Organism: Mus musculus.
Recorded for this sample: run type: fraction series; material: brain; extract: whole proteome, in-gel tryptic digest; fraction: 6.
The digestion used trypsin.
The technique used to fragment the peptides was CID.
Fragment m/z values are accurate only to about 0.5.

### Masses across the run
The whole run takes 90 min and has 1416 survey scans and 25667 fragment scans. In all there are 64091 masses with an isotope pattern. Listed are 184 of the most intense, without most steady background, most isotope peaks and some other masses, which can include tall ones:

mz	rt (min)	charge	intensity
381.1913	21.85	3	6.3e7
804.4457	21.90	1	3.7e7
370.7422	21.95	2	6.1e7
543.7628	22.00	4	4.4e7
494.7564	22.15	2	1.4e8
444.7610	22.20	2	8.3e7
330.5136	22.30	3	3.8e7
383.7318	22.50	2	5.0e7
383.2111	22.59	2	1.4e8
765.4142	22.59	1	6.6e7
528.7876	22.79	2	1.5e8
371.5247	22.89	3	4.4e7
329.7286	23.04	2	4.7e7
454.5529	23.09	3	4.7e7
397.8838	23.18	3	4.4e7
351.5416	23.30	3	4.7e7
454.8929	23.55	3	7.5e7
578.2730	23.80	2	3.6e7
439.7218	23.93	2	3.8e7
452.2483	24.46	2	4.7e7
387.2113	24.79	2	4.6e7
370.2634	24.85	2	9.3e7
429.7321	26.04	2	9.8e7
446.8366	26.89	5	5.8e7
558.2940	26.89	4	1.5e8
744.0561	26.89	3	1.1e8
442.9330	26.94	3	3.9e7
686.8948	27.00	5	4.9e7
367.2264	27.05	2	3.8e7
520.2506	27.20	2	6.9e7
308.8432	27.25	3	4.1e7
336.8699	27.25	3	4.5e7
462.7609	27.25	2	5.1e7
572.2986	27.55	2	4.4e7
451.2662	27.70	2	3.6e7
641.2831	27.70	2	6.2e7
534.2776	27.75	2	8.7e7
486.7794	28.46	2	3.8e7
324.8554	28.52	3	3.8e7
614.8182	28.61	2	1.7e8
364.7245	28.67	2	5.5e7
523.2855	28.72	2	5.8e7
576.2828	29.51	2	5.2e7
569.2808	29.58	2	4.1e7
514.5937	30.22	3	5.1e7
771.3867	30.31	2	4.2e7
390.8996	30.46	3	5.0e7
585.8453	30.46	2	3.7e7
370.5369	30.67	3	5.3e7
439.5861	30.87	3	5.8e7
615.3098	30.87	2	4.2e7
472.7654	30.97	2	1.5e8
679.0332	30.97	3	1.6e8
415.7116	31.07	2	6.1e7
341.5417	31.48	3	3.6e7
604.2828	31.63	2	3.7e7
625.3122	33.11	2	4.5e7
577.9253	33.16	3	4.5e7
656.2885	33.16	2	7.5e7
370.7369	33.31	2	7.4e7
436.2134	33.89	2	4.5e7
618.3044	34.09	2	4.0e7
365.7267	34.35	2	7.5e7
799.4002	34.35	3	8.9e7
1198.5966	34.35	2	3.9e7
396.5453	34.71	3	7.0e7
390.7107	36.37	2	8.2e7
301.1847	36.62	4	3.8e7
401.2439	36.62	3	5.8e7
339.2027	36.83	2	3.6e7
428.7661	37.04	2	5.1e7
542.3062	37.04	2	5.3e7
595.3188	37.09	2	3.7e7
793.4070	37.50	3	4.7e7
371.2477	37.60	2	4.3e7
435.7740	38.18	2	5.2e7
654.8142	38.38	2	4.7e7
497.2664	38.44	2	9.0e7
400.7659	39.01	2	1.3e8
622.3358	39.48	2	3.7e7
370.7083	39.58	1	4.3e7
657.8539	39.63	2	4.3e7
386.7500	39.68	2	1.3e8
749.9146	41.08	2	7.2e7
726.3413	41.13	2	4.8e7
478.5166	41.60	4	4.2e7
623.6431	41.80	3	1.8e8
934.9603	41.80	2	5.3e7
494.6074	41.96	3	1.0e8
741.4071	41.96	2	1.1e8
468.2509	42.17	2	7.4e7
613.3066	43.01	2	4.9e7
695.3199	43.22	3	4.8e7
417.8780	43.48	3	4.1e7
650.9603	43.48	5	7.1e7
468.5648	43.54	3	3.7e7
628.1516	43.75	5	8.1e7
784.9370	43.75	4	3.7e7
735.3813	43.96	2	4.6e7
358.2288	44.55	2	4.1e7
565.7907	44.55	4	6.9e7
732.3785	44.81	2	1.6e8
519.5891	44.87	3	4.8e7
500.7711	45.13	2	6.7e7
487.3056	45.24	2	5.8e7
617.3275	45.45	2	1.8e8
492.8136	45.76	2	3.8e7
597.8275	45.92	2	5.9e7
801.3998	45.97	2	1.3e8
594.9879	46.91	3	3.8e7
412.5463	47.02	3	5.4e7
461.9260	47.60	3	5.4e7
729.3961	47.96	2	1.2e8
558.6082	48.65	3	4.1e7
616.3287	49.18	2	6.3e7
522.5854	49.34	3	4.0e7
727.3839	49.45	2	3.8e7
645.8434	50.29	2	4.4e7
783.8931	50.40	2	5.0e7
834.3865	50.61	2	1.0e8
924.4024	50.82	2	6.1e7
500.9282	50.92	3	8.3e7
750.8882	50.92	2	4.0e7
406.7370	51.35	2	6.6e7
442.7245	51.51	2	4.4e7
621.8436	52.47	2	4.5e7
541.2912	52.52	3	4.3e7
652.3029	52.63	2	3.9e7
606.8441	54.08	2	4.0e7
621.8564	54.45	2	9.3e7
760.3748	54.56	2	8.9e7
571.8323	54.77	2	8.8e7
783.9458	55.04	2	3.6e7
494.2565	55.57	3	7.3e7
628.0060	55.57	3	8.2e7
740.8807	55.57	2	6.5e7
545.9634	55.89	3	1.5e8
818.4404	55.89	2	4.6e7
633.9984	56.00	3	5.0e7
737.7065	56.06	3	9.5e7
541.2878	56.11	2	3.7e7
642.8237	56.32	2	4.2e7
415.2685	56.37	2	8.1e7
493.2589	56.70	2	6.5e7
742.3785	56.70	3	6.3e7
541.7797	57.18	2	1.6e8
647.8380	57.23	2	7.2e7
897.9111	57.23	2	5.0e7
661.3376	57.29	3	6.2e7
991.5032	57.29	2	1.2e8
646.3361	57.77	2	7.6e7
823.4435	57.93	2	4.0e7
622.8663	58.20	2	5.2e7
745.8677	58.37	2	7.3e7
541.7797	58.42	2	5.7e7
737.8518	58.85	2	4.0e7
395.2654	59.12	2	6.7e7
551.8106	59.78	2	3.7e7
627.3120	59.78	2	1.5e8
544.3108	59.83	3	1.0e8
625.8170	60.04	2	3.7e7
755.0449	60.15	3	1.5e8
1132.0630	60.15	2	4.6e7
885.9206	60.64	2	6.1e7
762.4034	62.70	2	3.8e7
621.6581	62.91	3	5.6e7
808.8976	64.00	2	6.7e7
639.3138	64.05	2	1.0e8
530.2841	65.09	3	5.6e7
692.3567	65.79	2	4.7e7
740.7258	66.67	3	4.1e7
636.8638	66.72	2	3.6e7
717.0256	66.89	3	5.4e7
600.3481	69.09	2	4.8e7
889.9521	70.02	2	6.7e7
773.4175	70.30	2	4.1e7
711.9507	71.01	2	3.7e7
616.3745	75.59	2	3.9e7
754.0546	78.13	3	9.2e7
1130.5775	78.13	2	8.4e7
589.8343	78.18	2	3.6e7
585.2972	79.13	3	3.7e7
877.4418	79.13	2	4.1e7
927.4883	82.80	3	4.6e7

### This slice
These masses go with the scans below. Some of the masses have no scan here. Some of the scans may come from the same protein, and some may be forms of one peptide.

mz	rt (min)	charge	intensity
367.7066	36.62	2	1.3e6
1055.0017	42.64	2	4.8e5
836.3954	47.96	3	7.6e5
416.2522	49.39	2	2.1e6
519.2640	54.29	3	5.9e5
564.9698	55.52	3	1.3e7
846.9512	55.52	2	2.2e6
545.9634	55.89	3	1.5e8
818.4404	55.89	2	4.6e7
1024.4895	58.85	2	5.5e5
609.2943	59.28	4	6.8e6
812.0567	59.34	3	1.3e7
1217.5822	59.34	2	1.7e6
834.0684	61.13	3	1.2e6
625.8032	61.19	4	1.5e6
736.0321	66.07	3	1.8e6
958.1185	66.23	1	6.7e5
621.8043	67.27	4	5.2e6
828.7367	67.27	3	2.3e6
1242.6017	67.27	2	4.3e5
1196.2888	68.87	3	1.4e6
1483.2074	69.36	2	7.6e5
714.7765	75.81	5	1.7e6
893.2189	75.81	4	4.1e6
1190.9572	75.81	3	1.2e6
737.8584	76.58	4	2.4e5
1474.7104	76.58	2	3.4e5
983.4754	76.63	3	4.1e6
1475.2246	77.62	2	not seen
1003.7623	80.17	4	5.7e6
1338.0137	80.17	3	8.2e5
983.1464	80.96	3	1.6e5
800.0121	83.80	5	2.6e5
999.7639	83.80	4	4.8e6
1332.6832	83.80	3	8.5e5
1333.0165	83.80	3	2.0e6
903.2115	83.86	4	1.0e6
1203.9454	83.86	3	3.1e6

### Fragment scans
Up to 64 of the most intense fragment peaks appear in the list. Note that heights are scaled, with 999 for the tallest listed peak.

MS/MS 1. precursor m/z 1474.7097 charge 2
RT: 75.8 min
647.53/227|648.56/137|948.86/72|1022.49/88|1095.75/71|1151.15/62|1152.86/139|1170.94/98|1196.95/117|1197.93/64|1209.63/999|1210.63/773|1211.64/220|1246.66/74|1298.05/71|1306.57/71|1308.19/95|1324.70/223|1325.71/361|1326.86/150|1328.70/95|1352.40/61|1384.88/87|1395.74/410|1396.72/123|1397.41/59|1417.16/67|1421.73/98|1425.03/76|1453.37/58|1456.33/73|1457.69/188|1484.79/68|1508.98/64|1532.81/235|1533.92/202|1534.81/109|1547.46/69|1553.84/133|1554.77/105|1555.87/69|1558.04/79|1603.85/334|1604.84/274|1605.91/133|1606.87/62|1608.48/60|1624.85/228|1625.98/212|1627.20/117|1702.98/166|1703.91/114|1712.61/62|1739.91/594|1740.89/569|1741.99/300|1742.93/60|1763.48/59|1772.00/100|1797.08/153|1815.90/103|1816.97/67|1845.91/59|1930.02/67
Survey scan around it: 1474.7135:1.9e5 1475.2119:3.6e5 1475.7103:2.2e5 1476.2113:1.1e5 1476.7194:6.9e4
Peptide call: VEQAEFSDLNLVAHAN(deam)GGFSVDMEVLR
Chance of being right: 0.99
Alternatives: none
Source protein: Synapsin-1 (Syn1, O88935)
Peaks accounted for: 1209.63 = y11 | 1210.63 = y11 iso1 | 1739.91 = b16 | 1740.89 = b16 iso1 | 1395.74 = y13 | 1603.85 = y15 | 1604.84 = y15 iso1 | 1532.81 = y14 | 1624.85 = b15 | 647.53 = y5 | 1324.70 = y12 | 1625.98 = b15 iso1 | 1533.92 = y14 iso1 | 1702.98 = y16 | 1152.86 = y10 | 1553.84 = b14 | 1396.72 = y13 iso1 | 1196.95 = y22 2+ | 1703.91 = y16 iso1 | 1554.77 = b14 iso1 | 1815.90 = y17 | 1328.70 = b12-NH3 | 1246.66 = b11 | 1095.75 = y9 | 1816.97 = y17 iso1 | 1930.02 = y18

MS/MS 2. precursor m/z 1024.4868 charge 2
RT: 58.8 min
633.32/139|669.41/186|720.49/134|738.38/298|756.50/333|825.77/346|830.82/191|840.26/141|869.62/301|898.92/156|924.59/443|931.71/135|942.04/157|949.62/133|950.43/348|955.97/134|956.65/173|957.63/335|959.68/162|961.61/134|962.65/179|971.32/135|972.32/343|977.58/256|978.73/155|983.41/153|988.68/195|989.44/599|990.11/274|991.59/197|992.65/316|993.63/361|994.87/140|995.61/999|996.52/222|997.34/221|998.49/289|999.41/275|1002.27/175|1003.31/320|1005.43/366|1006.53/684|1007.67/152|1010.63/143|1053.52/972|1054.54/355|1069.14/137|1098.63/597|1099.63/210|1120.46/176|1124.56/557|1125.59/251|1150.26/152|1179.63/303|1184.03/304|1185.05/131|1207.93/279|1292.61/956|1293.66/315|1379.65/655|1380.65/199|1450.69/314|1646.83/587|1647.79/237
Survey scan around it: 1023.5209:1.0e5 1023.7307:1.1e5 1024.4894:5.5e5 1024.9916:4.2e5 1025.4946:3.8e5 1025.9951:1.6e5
Peptide call: ASTAAPVASPAAPSPGSSGGGGFF
Chance of being right: 0.90
Alternatives: none
Source protein: Synapsin-1 (Syn1, O88935)
Peaks accounted for: 995.61 = b12 | 1053.52 = y12 | 1292.61 = y15 | 1379.65 = y16 | 1646.83 = y19 | 1124.56 = y13 | 924.59 = b11 | 1054.54 = y12 iso1 | 756.50 = b9 | 1293.66 = y15 iso1 | 1450.69 = y17 | 1179.63 = b14 | 869.62 = y10 | 738.38 = b9-H2O | 977.58 = b12-H2O | 1125.59 = y13 iso1 | 1647.79 = y19 iso1 | 996.52 = b12 iso1 | 1380.65 = y16 iso1 | 669.41 = b8 | 978.73 = b12-H2O iso1

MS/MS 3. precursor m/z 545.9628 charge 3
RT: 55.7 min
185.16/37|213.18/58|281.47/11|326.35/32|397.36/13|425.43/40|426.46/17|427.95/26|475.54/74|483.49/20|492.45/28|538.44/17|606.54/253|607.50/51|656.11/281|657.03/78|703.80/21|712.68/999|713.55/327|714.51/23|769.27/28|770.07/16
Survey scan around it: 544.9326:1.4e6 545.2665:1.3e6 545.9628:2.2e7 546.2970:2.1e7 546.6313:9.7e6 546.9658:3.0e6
Peptide call: VLLVIDEPHTDWAK
Chance of being right: 0.99
Alternatives: none
Source protein: Synapsin-1 (Syn1, O88935)
Peaks accounted for: 712.68 = y12 2+ | 656.11 = y11 2+ | 606.54 = y10 2+ | 475.54 = y12 3+ | 213.18 = b2 | 425.43 = b4 | 185.16 = a2 | 326.35 = b3 | 492.45 = y8 2+ | 769.27 = y13 2+ | 427.95 = y7 2+ | 483.49 = y8-H2O 2+ | 538.44 = b5

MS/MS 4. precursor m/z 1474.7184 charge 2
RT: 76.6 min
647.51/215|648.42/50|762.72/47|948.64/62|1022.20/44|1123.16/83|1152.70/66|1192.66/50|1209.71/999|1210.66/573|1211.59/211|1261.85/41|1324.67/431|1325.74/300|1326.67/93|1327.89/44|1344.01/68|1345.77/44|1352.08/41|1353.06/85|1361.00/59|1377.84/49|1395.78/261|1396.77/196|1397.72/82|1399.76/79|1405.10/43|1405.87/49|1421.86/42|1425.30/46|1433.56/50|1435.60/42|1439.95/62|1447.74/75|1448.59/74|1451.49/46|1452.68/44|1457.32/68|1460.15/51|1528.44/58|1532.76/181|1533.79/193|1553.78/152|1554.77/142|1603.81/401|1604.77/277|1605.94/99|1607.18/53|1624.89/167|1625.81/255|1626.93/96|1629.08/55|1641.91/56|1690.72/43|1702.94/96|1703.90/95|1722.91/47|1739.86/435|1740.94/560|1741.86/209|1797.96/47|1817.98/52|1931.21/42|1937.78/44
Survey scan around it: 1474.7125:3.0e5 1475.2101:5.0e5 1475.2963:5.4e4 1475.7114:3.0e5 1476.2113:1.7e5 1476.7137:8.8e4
Same precursor as scan 1. Shared peaks include that scan's y5, y10, y11, y12, y13, y14, y15 and y16.
Peptide call: VEQAEFSDLNLVAHAN(deam)GGFSVDMEVLR
Chance of being right: 0.99
Alternatives: none
Source protein: Synapsin-1 (Syn1, O88935)
Peaks accounted for: 1209.71 = y11 | 1210.66 = y11 iso1 | 1740.94 = b16 iso1 | 1739.86 = b16 | 1324.67 = y12 | 1603.81 = y15 | 1325.74 = y12 iso1 | 1604.77 = y15 iso1 | 1395.78 = y13 | 647.51 = y5 | 1396.77 = y13 iso1 | 1533.79 = y14 iso1 | 1532.76 = y14 | 1624.89 = b15 | 1553.78 = b14 | 1554.77 = b14 iso1 | 1702.94 = y16 | 1703.90 = y16 iso1 | 1123.16 = y21 2+ | 1399.76 = b13-NH3 | 1152.70 = y10 | 948.64 = y8 | 648.42 = y5 iso1 | 1192.66 = y11-NH3 | 1377.84 = y13-H2O | 1797.96 = y17-H2O | 1722.91 = b16-NH3 | 1425.30 = y26 2+ | 1022.20 = y19 2+ | 1345.77 = b12

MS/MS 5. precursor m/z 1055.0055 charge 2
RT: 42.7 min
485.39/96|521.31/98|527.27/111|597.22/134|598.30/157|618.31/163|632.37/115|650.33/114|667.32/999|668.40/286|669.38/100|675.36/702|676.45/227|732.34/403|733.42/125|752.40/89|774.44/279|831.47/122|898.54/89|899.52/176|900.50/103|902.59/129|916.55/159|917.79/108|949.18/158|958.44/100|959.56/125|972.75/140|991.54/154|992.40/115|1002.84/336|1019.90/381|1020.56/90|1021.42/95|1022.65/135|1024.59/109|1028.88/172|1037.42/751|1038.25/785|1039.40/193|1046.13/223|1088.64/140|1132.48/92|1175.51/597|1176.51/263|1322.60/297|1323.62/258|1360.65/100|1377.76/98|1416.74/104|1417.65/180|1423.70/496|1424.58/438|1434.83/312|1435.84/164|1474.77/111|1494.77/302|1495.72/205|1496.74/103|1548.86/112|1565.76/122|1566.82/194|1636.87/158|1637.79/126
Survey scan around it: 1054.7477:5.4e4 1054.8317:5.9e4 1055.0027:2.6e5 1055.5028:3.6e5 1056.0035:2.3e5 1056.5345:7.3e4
Peptide call: unidentified

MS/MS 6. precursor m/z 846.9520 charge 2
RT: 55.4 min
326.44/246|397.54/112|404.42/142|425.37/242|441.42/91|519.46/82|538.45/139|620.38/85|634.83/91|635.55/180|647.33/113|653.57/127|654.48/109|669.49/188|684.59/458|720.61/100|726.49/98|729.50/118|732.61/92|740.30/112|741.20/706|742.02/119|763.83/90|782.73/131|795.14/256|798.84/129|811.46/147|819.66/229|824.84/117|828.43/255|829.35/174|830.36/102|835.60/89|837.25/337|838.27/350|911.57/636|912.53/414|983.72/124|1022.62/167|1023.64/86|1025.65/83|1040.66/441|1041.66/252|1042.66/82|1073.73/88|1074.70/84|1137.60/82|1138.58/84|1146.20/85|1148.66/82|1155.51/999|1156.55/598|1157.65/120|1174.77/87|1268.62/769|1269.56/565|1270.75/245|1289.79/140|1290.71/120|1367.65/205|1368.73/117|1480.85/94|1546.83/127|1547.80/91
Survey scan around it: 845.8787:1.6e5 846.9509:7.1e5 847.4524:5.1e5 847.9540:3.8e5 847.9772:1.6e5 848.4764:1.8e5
Relative to scan 3, the neutral mass is about 57.02 Da heavier. Recurring here: that scan's b3, b4 and b5. Moved by the same mass, divided by the ion's charge: scan 3's y10 2+ to 634.83, y11 2+ to 684.59, y12 2+ to 741.20.
Peptide call: VLLVIDEPH(cam)TDWAK
Chance of being right: 0.70
Alternatives: none
Source protein: Synapsin-1 (Syn1, O88935), if the peptide is right
Peaks accounted for: 1155.51 = y9 | 1268.62 = y10 | 741.20 = y12 2+ | 911.57 = y7 | 1156.55 = y9 iso1 | 1269.56 = y10 iso1 | 684.59 = y11 2+ | 1040.66 = y8 | 912.53 = y7 iso1 | 838.27 = precursor-H2O 2+ | 1041.66 = y8 iso1 | 326.44 = b3 | 425.37 = b4 | 1367.65 = y11 | 635.55 = b6-H2O | 1022.62 = y8-H2O | 404.42 = y3 | 1289.79 = b11 | 538.45 = b5 | 782.73 = b7 | 1546.83 = b13 | 653.57 = b6 | 1290.71 = b11 iso1 | 1368.73 = y11 iso1 | 397.54 = a4 | 1480.85 = y12 | 1547.80 = b13 iso1 | 634.83 = y10 2+ | 1073.73 = b9 | 1174.77 = b10 | 1023.64 = y8-H2O iso1 | 620.38 = y5 | 1138.58 = y9-NH3 | 519.46 = y4 | 1137.60 = y9-H2O

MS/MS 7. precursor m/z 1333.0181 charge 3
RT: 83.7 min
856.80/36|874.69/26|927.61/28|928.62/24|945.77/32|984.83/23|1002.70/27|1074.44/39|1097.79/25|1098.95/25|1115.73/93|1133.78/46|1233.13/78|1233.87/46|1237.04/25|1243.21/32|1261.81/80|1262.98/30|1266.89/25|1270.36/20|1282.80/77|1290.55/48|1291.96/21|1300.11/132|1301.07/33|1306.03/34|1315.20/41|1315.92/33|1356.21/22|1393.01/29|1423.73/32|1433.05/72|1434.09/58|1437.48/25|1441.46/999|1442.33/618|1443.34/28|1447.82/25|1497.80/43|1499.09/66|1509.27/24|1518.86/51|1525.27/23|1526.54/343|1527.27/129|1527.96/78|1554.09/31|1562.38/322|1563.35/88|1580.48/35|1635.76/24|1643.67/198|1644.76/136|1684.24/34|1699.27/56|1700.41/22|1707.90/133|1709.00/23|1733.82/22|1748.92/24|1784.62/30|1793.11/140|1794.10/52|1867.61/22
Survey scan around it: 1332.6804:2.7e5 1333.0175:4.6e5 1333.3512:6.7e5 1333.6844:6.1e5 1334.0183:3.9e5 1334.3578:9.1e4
Peptide call: SLVIGLQYAGIPSVNSLHSVYN(deam)FC(cam)DKPWVFAQMVR
Chance of being right: 0.65
Alternatives: SLVIGLQYAGIPSVN(deam)SLHSVYNFC(cam)DKPWVFAQMVR (confidence 0.10)
Positional isomers that this scan does not fully resolve.
Source protein: Synapsin-1 (Syn1, O88935), if the peptide is right
Peaks accounted for under the best match: 1441.46 = y24 2+ | 1526.54 = y26 2+ | 1562.38 = y27 2+ | 1643.67 = y28 2+ | 1793.11 = y31 2+ | 1707.90 = y29 2+ | 1300.11 = y21 2+ | 1115.73 = b11 | 1261.81 = y10 | 1282.80 = b13-NH3 | 1518.86 = y12-H2O | 1133.78 = y9 | 1243.21 = y20 2+ | 945.77 = b9 | 1262.98 = y10 iso1 | 927.61 = b9-H2O | 1002.70 = b10 | 874.69 = b8 | 1097.79 = b11-H2O

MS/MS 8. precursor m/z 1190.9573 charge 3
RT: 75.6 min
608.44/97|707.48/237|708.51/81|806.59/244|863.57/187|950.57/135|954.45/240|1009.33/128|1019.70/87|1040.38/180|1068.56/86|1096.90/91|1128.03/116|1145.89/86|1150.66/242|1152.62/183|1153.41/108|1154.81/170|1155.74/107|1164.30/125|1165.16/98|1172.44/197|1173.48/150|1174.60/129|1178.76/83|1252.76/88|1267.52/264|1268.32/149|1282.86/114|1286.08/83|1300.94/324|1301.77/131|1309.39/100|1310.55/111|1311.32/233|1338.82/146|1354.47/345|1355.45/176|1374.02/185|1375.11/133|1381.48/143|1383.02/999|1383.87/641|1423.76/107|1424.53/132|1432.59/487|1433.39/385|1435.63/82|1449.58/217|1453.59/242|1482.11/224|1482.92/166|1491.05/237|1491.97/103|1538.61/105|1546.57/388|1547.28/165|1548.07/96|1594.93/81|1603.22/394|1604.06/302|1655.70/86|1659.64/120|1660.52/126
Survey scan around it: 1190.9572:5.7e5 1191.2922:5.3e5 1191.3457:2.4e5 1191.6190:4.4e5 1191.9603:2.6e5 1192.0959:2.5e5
Peptide call: DHIIEVVGSSMPLIGDHQ(deam)DEDKQLIVELVVNK
Chance of being right: 0.60
Alternatives: DHIIEVVGSSMPLIGDHQDEDKQ(deam)LIVELVVNK (confidence 0.15); DHIIEVVGSSMPLIGDHQDEDKQLIVELVVN(deam)K (confidence 0.10)
Positional isomers that this scan does not fully resolve.
Source protein: Synapsin-1 (Syn1, O88935)
Peaks accounted for under the best match: 1383.02 = y25 2+ | 1432.59 = y26 2+ | 1603.22 = y29 2+ | 1546.57 = y28 2+ | 1354.47 = y24 2+ | 806.59 = b7 | 1150.66 = b11-H2O | 954.45 = y16 2+ | 707.48 = b6 | 1311.32 = y23 2+ | 863.57 = b8 | 1154.81 = y10 | 950.57 = b9 | 1282.86 = y11 | 1155.74 = y10 iso1 | 608.44 = b5 | 1019.70 = b10-H2O | 708.51 = b6 iso1

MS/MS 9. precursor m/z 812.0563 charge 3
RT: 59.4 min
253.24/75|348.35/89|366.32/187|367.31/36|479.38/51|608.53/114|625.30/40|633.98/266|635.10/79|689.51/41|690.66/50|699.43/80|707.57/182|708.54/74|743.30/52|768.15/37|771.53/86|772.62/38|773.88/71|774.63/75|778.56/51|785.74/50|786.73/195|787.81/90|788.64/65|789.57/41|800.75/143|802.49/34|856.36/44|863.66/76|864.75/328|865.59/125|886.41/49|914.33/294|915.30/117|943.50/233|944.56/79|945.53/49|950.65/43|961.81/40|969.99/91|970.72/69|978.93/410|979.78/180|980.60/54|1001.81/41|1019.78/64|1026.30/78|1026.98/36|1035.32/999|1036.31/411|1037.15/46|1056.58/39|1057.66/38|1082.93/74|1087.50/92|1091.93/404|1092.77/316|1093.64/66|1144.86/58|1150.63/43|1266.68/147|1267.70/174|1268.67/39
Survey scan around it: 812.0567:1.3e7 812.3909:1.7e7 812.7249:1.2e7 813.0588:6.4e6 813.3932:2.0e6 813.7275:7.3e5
Peptide call: DHIIEVVGSSMPLIGDHQDEDK
Chance of being right: 0.99
Alternatives: none
Source protein: Synapsin-1 (Syn1, O88935)
Peaks accounted for: 1035.32 = y19 2+ | 978.93 = y18 2+ | 1091.93 = y20 2+ | 864.75 = y16 2+ | 914.33 = y17 2+ | 943.50 = y8 | 786.73 = y14 2+ | 366.32 = b3 | 707.57 = b6 | 1266.68 = y11 | 608.53 = b5 | 1087.50 = b20 2+ | 348.35 = b3-H2O | 771.53 = y6 | 699.43 = y12 2+ | 944.56 = y8 iso1 | 863.66 = b8 | 253.24 = b2 | 708.54 = b6 iso1 | 1144.86 = b21 2+ | 479.38 = b4 | 886.41 = y7 | 950.65 = b9 | 689.51 = b6-H2O | 1056.58 = y9 | 772.62 = y6 iso1 | 367.31 = b3 iso1

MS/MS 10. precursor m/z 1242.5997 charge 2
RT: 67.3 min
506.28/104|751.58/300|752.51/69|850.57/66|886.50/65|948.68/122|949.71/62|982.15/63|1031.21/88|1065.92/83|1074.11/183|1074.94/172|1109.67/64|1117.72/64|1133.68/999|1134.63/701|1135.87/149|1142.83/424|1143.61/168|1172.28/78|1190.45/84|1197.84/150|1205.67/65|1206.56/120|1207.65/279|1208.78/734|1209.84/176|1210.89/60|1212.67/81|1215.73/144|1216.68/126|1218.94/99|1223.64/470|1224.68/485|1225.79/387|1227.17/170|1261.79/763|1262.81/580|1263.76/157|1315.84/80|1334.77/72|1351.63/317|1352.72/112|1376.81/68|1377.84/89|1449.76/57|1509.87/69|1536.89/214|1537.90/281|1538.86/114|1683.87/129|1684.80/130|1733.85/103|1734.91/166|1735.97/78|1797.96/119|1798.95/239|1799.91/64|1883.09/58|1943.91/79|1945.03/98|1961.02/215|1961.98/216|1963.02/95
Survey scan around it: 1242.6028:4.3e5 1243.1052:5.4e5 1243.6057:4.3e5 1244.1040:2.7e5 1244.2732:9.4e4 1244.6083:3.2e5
Peptide call: SLHSVYNFC(cam)DKPWVFAQMVR
Chance of being right: 0.99
Alternatives: none
Source protein: Synapsin-1 (Syn1, O88935)
Peaks accounted for: 1133.68 = y9 | 1261.79 = y10 | 1134.63 = y9 iso1 | 1262.81 = y10 iso1 | 1223.64 = b10 | 1142.83 = y18 2+ | 1351.63 = b11 | 751.58 = y6 | 1961.98 = y15 iso1 | 1961.02 = y15 | 1536.89 = y12 | 1074.11 = y17 2+ | 1684.80 = y13 iso1 | 1683.87 = y13 | 948.68 = b8 | 1206.56 = b10-NH3 | 1797.96 = y14 | 1352.72 = b11 iso1 | 506.28 = b5-H2O | 1733.85 = b14 | 1945.03 = y15-NH3 iso1 | 1943.91 = y15-NH3 | 1334.77 = b11-NH3 | 752.51 = y6 iso1 | 1376.81 = y11 | 850.57 = y7 | 1205.67 = b10-H2O | 949.71 = b8 iso1

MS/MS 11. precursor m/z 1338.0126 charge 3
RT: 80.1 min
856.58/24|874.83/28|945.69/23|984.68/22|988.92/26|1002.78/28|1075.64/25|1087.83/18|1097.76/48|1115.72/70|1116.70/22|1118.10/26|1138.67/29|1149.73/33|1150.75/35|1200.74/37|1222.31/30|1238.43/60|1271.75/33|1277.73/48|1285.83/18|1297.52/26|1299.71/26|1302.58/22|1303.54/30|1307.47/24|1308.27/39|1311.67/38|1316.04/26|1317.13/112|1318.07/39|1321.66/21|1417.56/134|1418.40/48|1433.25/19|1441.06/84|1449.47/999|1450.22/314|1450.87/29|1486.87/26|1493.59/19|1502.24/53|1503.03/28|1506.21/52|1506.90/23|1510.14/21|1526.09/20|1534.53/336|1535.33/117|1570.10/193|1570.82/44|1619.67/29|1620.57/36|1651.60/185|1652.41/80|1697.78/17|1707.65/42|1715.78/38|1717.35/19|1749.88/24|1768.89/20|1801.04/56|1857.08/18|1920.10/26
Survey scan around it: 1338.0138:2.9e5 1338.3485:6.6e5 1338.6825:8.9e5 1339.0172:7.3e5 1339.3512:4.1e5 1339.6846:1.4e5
Peptide call: SLVIGLQYAGIPSVNSLHSVYNFC(cam)DKPWVFAQM(ox)VR
Chance of being right: 0.90
Alternatives: none
Source protein: Synapsin-1 (Syn1, O88935)
Peaks accounted for: 1449.47 = y24 2+ | 1534.53 = y26 2+ | 1570.10 = y27 2+ | 1651.60 = y28 2+ | 1441.06 = y24-NH3 2+ | 1115.72 = b11 | 1277.73 = y10 | 1150.75 = y18 2+ | 1149.73 = y9 | 1299.71 = b13 | 856.58 = b8-H2O | 945.69 = b9 | 1116.70 = b11 iso1

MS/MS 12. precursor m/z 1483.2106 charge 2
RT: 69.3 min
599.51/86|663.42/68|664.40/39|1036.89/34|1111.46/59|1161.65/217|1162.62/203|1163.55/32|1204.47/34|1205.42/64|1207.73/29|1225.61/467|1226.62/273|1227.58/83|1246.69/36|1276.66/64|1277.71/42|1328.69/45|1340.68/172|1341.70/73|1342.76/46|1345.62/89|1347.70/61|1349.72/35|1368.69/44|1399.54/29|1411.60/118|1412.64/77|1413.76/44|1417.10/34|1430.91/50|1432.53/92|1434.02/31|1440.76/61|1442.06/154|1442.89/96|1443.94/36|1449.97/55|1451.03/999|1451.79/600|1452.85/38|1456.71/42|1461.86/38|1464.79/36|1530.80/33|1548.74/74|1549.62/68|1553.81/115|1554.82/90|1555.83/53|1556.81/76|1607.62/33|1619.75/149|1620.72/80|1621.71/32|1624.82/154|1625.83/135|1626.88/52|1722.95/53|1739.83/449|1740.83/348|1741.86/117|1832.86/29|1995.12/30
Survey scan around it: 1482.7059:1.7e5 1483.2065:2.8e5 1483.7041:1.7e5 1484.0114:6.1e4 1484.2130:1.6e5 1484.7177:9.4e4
Peptide call: VEQAEFSDLNLVAHAN(deam)GGFSVDM(ox)EVLR via the M+1 peak
Chance of being right: 0.85
Alternatives: none
Source protein: Synapsin-1 (Syn1, O88935)
Peaks accounted for: 1225.61 = y11 | 1739.83 = b16 | 1740.83 = b16 iso1 | 1226.62 = y11 iso1 | 1340.68 = y12 | 1624.82 = b15 | 1619.75 = y15 | 1625.83 = b15 iso1 | 1411.60 = y13 | 1553.81 = b14 | 1554.82 = b14 iso1 | 1345.62 = b12 | 1620.72 = y15 iso1 | 1412.64 = y13 iso1 | 1548.74 = y14 | 1341.70 = y12 iso1 | 663.42 = y5 | 1549.62 = y14 iso1 | 1111.46 = y9 | 1722.95 = b16-NH3 | 1328.69 = b12-NH3 | 1368.69 = y25 2+ | 1246.69 = b11 | 1530.80 = y14-H2O | 1207.73 = y11-H2O

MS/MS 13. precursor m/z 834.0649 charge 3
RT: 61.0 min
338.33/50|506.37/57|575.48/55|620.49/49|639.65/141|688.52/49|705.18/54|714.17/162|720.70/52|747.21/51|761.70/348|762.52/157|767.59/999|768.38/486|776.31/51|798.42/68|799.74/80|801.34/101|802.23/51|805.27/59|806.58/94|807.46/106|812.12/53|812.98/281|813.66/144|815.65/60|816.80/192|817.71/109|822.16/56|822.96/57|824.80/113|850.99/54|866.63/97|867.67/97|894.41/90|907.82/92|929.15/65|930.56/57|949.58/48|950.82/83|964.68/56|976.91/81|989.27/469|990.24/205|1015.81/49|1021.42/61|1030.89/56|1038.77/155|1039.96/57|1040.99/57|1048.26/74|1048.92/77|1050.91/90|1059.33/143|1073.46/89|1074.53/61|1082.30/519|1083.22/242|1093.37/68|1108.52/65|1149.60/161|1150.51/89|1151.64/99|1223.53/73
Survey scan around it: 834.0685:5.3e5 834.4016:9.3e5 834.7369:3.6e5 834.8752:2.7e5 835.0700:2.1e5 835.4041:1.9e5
Against scan 10, the neutral mass is about 15.99 Da heavier. The peaks in common include scan 10's b10. Shifted by that mass, divided by the ion's charge: scan 10's y6 to 767.59, y7 to 866.63, y9 to 1149.60, y17 2+ to 1082.30.
Peptide call: SLHSVYNFC(cam)DKPWVFAQM(ox)VR
Chance of being right: 0.99
Alternatives: none
Source protein: Synapsin-1 (Syn1, O88935)
Peaks accounted for: 767.59 = y6 | 1082.30 = y17 2+ | 989.27 = y15 2+ | 761.70 = y18-H2O 3+ | 1149.60 = y9 | 1038.77 = y16 2+ | 639.65 = y10 2+ | 801.34 = b7 | 866.63 = y7 | 907.82 = y14 2+ | 1150.51 = y9 iso1 | 976.91 = b16 2+ | 1223.53 = b10 | 1108.52 = b9 | 506.37 = b5-H2O | 930.56 = b8-H2O | 575.48 = y9 2+ | 802.23 = b7 iso1 | 338.33 = b3 | 620.49 = y5

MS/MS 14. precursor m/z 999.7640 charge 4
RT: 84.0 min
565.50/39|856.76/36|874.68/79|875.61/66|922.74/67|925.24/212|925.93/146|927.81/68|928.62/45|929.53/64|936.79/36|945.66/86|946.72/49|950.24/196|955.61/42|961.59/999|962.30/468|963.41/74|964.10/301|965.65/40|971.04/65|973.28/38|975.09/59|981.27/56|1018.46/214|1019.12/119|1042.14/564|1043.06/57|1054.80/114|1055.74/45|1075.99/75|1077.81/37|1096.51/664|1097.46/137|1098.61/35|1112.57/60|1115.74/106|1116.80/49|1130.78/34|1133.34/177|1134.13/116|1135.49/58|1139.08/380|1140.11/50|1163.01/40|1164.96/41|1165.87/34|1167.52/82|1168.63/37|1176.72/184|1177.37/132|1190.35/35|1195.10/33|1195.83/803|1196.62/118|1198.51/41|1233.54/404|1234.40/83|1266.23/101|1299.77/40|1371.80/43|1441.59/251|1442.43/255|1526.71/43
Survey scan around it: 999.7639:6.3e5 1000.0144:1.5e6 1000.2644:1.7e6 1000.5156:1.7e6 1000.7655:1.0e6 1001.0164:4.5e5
Relative to scan 11, this peptide measures about 15.99 Da lighter. The peaks in common include scan 11's b9 and b11. Shifted by that mass, divided by the ion's charge: that scan's y24 2+ to 1441.59.
Peptide call: SLVIGLQYAGIPSVNSLHSVYNFC(cam)DKPWVFAQMVR
Chance of being right: 0.90
Alternatives: none
Source protein: Synapsin-1 (Syn1, O88935)
Peaks accounted for: 961.59 = y24 3+ | 1441.59 = y24 2+ | 1176.72 = y30 3+ | 925.93 = b18 2+ | 1115.74 = b11 | 1266.23 = y33 3+ | 945.66 = b9 | 874.68 = b8 | 946.72 = b9 iso1 | 1116.80 = b11 iso1 | 565.50 = b6-H2O

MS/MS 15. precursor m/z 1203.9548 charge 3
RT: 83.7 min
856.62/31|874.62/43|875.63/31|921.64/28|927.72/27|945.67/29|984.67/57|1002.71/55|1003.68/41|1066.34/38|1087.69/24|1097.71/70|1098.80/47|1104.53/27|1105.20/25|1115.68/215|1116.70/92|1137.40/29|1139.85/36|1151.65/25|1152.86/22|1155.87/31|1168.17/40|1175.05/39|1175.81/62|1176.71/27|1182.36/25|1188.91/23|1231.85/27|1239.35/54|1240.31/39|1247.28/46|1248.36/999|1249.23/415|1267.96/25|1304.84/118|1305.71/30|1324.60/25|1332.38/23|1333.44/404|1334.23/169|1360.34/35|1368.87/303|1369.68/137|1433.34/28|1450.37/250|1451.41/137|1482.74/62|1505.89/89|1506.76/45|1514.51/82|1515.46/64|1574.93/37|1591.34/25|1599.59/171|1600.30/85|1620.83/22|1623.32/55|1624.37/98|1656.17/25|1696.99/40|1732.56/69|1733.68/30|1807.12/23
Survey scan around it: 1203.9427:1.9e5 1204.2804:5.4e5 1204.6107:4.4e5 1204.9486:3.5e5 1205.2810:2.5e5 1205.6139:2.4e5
Compared with scan 14, the neutral mass is about 386.18 Da lighter. Recurring here: that scan's b8, b9 and b11. Moved by the same mass, divided by the ion's charge: scan 14's y24 2+ to 1248.36 (y21 2+ here).
Peptide call: SLVIGLQYAGIPSVNSLHSVYNFC(cam)DKPWVFAQ
Chance of being right: 0.90
Alternatives: none
Source protein: Synapsin-1 (Syn1, O88935)
Peaks accounted for: 1248.36 = y21 2+ | 1333.44 = y23 2+ | 1368.87 = y24 2+ | 1450.37 = y25 2+ | 1115.68 = b11 | 1599.59 = y28 2+ | 1304.84 = y22 2+ | 1116.70 = b11 iso1 | 1514.51 = y26 2+ | 1732.56 = b31 2+ | 984.67 = b10-H2O | 1002.71 = b10 | 874.62 = b8 | 1003.68 = b10 iso1 | 1574.93 = y12 | 856.62 = b8-H2O | 945.67 = b9

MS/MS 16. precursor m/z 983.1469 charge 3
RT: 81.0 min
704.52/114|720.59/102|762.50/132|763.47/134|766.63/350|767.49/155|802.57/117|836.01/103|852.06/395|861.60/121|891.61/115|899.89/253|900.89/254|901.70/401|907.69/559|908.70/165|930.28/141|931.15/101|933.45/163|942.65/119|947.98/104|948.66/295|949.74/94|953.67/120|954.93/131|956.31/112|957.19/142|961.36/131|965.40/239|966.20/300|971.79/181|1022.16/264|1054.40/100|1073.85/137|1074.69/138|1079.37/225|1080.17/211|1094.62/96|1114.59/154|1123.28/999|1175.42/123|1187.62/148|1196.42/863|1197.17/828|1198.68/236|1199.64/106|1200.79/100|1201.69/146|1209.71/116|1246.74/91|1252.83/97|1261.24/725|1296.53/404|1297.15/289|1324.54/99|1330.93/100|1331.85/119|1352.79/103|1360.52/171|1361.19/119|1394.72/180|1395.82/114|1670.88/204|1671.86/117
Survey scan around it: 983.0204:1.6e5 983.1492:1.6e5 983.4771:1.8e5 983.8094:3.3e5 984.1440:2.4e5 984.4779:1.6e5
Peptide call: VEQAEFSDLNLVAHANGGFSVDMEVLR
Chance of being right: 0.99
Alternatives: none
Source protein: Synapsin-1 (Syn1, O88935)
Peaks accounted for: 1196.42 = y22 2+ | 1296.53 = y24 2+ | 766.63 = y14 2+ | 948.66 = y8 | 965.40 = y18 2+ | 1079.37 = y20 2+ | 1394.72 = y13 | 1360.52 = y25 2+ | 762.50 = y6 | 861.60 = y7 or b16-NH3 2+ | 1209.71 = y11 | 704.52 = b6 | 1395.82 = y13 iso1 | 1330.93 = b25 2+ | 949.74 = y8 iso1 | 1246.74 = b11

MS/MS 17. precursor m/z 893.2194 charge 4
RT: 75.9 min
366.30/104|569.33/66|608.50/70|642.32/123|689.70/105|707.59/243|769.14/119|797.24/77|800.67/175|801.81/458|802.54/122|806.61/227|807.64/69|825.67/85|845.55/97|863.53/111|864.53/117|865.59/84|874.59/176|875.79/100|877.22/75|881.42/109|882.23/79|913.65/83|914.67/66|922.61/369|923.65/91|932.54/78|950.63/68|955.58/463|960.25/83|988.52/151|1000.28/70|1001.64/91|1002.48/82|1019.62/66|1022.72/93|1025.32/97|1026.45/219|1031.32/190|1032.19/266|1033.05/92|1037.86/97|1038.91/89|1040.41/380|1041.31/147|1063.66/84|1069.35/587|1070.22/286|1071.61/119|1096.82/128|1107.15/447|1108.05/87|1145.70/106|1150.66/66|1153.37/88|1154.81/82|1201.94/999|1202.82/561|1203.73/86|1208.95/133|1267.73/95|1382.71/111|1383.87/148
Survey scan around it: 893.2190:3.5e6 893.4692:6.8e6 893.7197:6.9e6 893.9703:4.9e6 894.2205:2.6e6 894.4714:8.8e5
Compared with scan 9, this peptide measures about 1135.70 Da heavier. Recurring here: that scan's b3, b5, b6, b8 and b9.
Peptide call: DHIIEVVGSSMPLIGDHQDEDKQLIVELVVNK
Chance of being right: 0.99
Alternatives: none
Source protein: Synapsin-1 (Syn1, O88935)
Peaks accounted for: 1201.94 = y21 2+ | 1069.35 = y29 3+ | 955.58 = y26 3+ | 801.81 = y21 3+ | 1040.41 = y18 2+ | 922.61 = y25 3+ | 707.59 = b6 | 806.61 = b7 | 874.59 = y23 3+ | 800.67 = y7 | 988.52 = y27 3+ | 1208.95 = b22 2+ | 1096.82 = y19 2+ | 642.32 = y11 2+ | 1382.71 = y25 2+ | 863.53 = b8 | 366.30 = b3 | 1037.86 = b10 | 845.55 = b8-H2O or y22 3+ | 1022.72 = b19 2+ | 1153.37 = y20 2+ | 913.65 = y8 | 1154.81 = y10 | 932.54 = b9-H2O | 608.50 = b5 | 807.64 = b7 iso1 | 950.63 = b9 | 1019.62 = b10-H2O | 1150.66 = b11-H2O

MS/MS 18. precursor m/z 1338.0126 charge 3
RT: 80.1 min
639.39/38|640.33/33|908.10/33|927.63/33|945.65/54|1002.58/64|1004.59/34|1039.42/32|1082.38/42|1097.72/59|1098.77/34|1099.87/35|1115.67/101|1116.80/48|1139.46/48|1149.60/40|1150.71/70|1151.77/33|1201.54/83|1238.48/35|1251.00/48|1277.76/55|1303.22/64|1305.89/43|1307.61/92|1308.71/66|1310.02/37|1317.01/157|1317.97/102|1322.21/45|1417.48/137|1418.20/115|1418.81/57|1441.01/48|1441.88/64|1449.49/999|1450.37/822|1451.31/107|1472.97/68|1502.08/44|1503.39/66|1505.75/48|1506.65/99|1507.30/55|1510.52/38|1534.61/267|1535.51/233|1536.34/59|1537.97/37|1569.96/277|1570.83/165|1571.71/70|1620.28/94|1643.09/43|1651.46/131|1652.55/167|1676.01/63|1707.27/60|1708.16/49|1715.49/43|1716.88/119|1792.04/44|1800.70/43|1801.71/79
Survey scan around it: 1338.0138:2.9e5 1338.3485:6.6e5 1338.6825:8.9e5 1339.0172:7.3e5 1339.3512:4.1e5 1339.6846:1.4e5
The same precursor as scan 11 and at about the same time. Recurring here: scan 11's b9, b11, y9, y10, y18 2+, y24 2+, y27 2+ and y28 2+.
Peptide call: SLVIGLQYAGIPSVNSLHSVYNFC(cam)DKPWVFAQM(ox)VR
Chance of being right: 0.90
Alternatives: none
Source protein: Synapsin-1 (Syn1, O88935)
Peaks accounted for: 1449.49 = y24 2+ | 1569.96 = y27 2+ | 1534.61 = y26 2+ or y12-H2O | 1651.46 = y28 2+ | 1115.67 = b11 | 1307.61 = y21 2+ | 1150.71 = y18 2+ | 1002.58 = b10 | 1097.72 = b11-H2O | 1277.76 = y10 | 945.65 = b9 | 1505.75 = y25 2+ | 1116.80 = b11 iso1 | 1715.49 = y29 2+ | 1149.60 = y9 | 639.39 = y10 2+ | 1098.77 = b11-H2O iso1

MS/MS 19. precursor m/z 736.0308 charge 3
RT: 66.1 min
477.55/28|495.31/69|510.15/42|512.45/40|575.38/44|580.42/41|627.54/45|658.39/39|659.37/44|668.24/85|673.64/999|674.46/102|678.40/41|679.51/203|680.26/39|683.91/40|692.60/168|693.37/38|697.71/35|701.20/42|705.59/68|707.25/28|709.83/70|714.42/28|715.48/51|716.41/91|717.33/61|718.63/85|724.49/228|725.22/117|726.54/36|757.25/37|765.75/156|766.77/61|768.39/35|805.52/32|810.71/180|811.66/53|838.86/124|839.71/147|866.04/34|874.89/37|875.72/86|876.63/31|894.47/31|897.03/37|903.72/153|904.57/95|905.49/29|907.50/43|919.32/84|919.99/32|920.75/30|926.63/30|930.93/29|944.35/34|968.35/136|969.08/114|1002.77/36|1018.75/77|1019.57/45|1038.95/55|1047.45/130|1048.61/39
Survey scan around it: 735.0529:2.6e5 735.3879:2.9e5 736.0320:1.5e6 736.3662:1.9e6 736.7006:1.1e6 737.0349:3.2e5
Peptide call: LGTEEFPLID(cam)QTFYPNHK
Chance of being right: 0.30
Alternatives: LGTE(cam)EFPLIDQTFYPNHK (confidence 0.15); LGTEE(cam)FPLIDQTFYPNHK (confidence 0.10)
Positional isomers that this scan does not fully resolve.
Source protein: Synapsin-1 (Syn1, O88935), if the peptide is right
Peaks accounted for under the best match: 673.64 = y16-H2O 3+ | 679.51 = y16 3+ | 692.60 = b12-H2O 2+ or y17-H2O 3+ | 765.75 = y12 2+ or b13-H2O 2+ | 903.72 = y14 2+ | 968.35 = y15 2+ | 1047.45 = y17 2+ | 838.86 = y13 2+ | 495.31 = y4 | 658.39 = y5 | 805.52 = y6

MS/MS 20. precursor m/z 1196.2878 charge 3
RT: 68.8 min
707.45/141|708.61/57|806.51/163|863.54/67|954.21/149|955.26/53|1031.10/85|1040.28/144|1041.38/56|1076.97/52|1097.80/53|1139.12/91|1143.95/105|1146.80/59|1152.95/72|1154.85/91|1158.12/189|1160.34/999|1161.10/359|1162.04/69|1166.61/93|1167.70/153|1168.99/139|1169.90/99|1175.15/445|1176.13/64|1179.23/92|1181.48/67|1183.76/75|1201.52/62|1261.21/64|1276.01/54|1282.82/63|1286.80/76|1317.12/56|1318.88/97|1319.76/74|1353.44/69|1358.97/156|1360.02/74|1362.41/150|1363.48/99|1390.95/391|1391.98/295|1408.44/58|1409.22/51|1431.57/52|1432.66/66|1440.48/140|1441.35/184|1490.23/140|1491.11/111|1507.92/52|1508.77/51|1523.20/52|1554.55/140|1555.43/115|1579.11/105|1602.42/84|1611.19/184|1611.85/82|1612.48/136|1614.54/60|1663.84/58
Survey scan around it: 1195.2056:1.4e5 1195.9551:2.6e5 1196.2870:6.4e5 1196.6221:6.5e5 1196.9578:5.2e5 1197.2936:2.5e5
Peptide call: DHIIEVVGSSM(ox)PLIGDHQDEDKQLIVELVVNK via the M+1 peak
Chance of being right: 0.60
Alternatives: DHIIEVVGSSM(ox)PLIGDHQ(deam)DEDKQLIVELVVNK (confidence 0.20)
Either deamidation, or the instrument picked a heavier isotope.
Source protein: Synapsin-1 (Syn1, O88935), if the peptide is right
Peaks accounted for under the best match: 1390.95 = y25 2+ | 1611.19 = y29 2+ | 806.51 = b7 | 1362.41 = y24 2+ | 954.21 = y16 2+ | 1040.28 = y18 2+ | 707.45 = b6 | 1490.23 = y27 2+ | 1440.48 = y26 2+ | 1554.55 = y28 2+ | 1318.88 = y23 2+ | 1166.61 = b11-H2O | 1154.85 = y10 | 863.54 = b8 | 1282.82 = y11 | 708.61 = b6 iso1

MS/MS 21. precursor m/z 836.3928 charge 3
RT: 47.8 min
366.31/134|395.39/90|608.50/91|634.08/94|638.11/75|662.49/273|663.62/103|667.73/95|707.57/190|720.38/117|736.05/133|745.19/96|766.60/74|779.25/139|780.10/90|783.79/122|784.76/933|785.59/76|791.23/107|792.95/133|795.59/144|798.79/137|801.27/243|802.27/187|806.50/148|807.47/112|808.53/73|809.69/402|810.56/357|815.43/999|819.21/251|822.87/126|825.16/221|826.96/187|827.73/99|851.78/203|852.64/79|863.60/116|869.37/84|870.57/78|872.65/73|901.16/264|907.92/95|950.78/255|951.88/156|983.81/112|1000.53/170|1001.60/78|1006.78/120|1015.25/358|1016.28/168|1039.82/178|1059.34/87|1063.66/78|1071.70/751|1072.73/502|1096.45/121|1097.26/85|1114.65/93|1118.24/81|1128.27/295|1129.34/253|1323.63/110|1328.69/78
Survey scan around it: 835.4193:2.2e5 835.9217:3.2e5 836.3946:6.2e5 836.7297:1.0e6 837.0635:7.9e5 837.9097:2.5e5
Peptide call: DHIIEVVGSSM(ox)PLIGDH(cam)QDEDK
Chance of being right: 0.40
Alternatives: DHIIEVVGSSM(ox)PLIGD(cam)HQDEDK (confidence 0.25); DHIIEVVGSSM(ox)PLIGDHQD(cam)EDK (confidence 0.05)
Positional isomers that this scan does not fully resolve.
Source protein: Synapsin-1 (Syn1, O88935), if the peptide is right
Peaks accounted for under the best match: 1071.70 = y19 2+ | 1015.25 = y18 2+ | 1128.27 = y20 2+ | 662.49 = y11 2+ | 901.16 = y16 2+ | 950.78 = y17 2+ or b9 | 851.78 = y15 2+ | 707.57 = b6 | 1000.53 = y8 | 806.50 = b7 | 366.31 = b3 | 736.05 = y12 2+ | 822.87 = y14 2+ | 863.60 = b8 | 1323.63 = y11 | 608.50 = b5 | 1059.34 = b19 2+

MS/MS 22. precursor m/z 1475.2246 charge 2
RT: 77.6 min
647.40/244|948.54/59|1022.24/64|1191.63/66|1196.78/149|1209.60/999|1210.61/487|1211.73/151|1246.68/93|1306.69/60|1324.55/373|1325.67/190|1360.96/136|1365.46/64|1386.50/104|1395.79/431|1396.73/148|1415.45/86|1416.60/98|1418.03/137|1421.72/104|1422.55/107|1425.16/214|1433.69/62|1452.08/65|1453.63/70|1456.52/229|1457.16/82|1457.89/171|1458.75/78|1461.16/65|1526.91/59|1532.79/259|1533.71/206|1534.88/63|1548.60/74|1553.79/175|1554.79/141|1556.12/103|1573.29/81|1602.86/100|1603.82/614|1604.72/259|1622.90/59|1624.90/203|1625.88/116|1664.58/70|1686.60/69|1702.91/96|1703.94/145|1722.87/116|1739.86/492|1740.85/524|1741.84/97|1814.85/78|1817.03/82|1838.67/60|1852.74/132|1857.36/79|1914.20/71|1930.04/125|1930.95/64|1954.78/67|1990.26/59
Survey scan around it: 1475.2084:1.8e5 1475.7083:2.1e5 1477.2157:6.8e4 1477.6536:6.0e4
Peptide call: VEQAEFSDLNLVAHAN(deam)GGFSVDMEVLR via the M+1 peak
Chance of being right: 0.90
Alternatives: none
Source protein: Synapsin-1 (Syn1, O88935)
Peaks accounted for: 1209.60 = y11 | 1603.82 = y15 | 1740.85 = b16 iso1 | 1739.86 = b16 | 1210.61 = y11 iso1 | 1395.79 = y13 | 1324.55 = y12 | 1532.79 = y14 | 1604.72 = y15 iso1 | 647.40 = y5 | 1425.16 = y26 2+ | 1533.71 = y14 iso1 | 1624.90 = b15 | 1325.67 = y12 iso1 | 1553.79 = b14 | 1196.78 = y22 2+ | 1396.73 = y13 iso1 | 1554.79 = b14 iso1 | 1360.96 = y25 2+ | 1930.04 = y18 | 1722.87 = b16-NH3 | 1625.88 = b15 iso1 | 1702.91 = y16 | 1246.68 = b11 | 1191.63 = y11-H2O | 1930.95 = y18 iso1 | 1022.24 = y19 2+ | 1306.69 = y12-H2O | 948.54 = y8

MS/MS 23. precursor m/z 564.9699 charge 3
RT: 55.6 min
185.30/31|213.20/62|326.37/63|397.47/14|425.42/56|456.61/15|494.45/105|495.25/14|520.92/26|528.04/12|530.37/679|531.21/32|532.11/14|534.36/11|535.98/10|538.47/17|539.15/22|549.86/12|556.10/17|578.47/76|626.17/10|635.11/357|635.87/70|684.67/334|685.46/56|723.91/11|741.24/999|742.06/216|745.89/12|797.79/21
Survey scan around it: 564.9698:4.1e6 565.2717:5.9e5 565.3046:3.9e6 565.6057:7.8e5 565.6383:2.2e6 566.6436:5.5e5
Peptide call: VLLVIDEPH(cam)TDWAK
Chance of being right: 0.35
Alternatives: VLLVIDEPHTD(cam)WAK (confidence 0.25); VLLVIDE(cam)PHTDWAK (confidence 0.10)
Positional isomers that this scan does not fully resolve.
Source protein: Synapsin-1 (Syn1, O88935), if the peptide is right
Peaks accounted for under the best match: 741.24 = y12 2+ | 635.11 = y10 2+ | 684.67 = y11 2+ | 494.45 = y12 3+ | 578.47 = y9 2+ | 326.37 = b3 | 213.20 = b2 | 425.42 = b4 | 185.30 = a2 | 520.92 = y8 2+ | 797.79 = y13 2+

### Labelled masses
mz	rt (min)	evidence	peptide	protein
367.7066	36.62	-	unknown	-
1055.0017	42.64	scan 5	unknown	-
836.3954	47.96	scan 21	DHIIEVVGSSM(ox)PLIGDH(cam)QDEDK (only a guess)	Syn1, if the peptide is right
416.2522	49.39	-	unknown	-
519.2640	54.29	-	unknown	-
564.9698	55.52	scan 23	VLLVIDEPH(cam)TDWAK (only a guess)	Syn1, if the peptide is right
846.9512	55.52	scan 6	VLLVIDEPH(cam)TDWAK (uncertain)	Syn1, if the peptide is right
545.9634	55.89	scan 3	VLLVIDEPHTDWAK	Syn1
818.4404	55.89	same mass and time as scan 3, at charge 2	VLLVIDEPHTDWAK	Syn1
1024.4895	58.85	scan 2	ASTAAPVASPAAPSPGSSGGGGFF	Syn1
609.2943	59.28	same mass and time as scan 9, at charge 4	DHIIEVVGSSMPLIGDHQDEDK	Syn1
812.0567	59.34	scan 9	DHIIEVVGSSMPLIGDHQDEDK	Syn1
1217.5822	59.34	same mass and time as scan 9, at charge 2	DHIIEVVGSSMPLIGDHQDEDK	Syn1
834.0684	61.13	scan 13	SLHSVYNFC(cam)DKPWVFAQM(ox)VR	Syn1
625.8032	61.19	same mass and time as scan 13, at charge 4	SLHSVYNFC(cam)DKPWVFAQM(ox)VR	Syn1
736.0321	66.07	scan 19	LGTEEFPLID(cam)QTFYPNHK (only a guess)	Syn1, if the peptide is right
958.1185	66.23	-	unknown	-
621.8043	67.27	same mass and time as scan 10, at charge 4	SLHSVYNFC(cam)DKPWVFAQMVR	Syn1
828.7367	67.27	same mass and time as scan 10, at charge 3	SLHSVYNFC(cam)DKPWVFAQMVR	Syn1
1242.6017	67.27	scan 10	SLHSVYNFC(cam)DKPWVFAQMVR	Syn1
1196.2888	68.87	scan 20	DHIIEVVGSSM(ox)PLIGDHQDEDKQLIVELVVNK via the M+1 peak (uncertain)	Syn1, if the peptide is right
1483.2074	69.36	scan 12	VEQAEFSDLNLVAHAN(deam)GGFSVDM(ox)EVLR via the M+1 peak	Syn1
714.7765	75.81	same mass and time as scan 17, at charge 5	DHIIEVVGSSMPLIGDHQDEDKQLIVELVVNK	Syn1
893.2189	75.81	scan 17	DHIIEVVGSSMPLIGDHQDEDKQLIVELVVNK	Syn1
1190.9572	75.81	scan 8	DHIIEVVGSSMPLIGDHQ(deam)DEDKQLIVELVVNK (site uncertain)	Syn1
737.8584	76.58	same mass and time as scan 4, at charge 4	VEQAEFSDLNLVAHAN(deam)GGFSVDMEVLR	Syn1
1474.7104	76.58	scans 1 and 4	VEQAEFSDLNLVAHAN(deam)GGFSVDMEVLR	Syn1
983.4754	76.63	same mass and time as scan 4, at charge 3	VEQAEFSDLNLVAHAN(deam)GGFSVDMEVLR	Syn1
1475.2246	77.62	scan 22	VEQAEFSDLNLVAHAN(deam)GGFSVDMEVLR via the M+1 peak	Syn1
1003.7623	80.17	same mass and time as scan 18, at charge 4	SLVIGLQYAGIPSVNSLHSVYNFC(cam)DKPWVFAQM(ox)VR	Syn1
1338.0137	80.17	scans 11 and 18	SLVIGLQYAGIPSVNSLHSVYNFC(cam)DKPWVFAQM(ox)VR	Syn1
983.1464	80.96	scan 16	VEQAEFSDLNLVAHANGGFSVDMEVLR	Syn1
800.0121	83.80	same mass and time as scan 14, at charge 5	SLVIGLQYAGIPSVNSLHSVYNFC(cam)DKPWVFAQMVR	Syn1
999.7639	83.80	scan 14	SLVIGLQYAGIPSVNSLHSVYNFC(cam)DKPWVFAQMVR	Syn1
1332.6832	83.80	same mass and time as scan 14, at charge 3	SLVIGLQYAGIPSVNSLHSVYNFC(cam)DKPWVFAQMVR	Syn1
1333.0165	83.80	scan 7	SLVIGLQYAGIPSVNSLHSVYN(deam)FC(cam)DKPWVFAQMVR (uncertain)	Syn1, if the peptide is right
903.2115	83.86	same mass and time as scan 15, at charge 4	SLVIGLQYAGIPSVNSLHSVYNFC(cam)DKPWVFAQ	Syn1
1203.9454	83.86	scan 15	SLVIGLQYAGIPSVNSLHSVYNFC(cam)DKPWVFAQ	Syn1

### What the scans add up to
- Scans 1, 2, 3, 4, 8, 9, 10, 11, 12, 13, 14, 15, 16, 17, 18 and 22: 8 peptides of Synapsin-1 (Syn1, O88935). These scans cover residues 54-77, 115-128, 143-169, 200-234 and 382-413 of its 706 residues. Scans 6, 7, 19, 20, 21 and 23 may belong here too.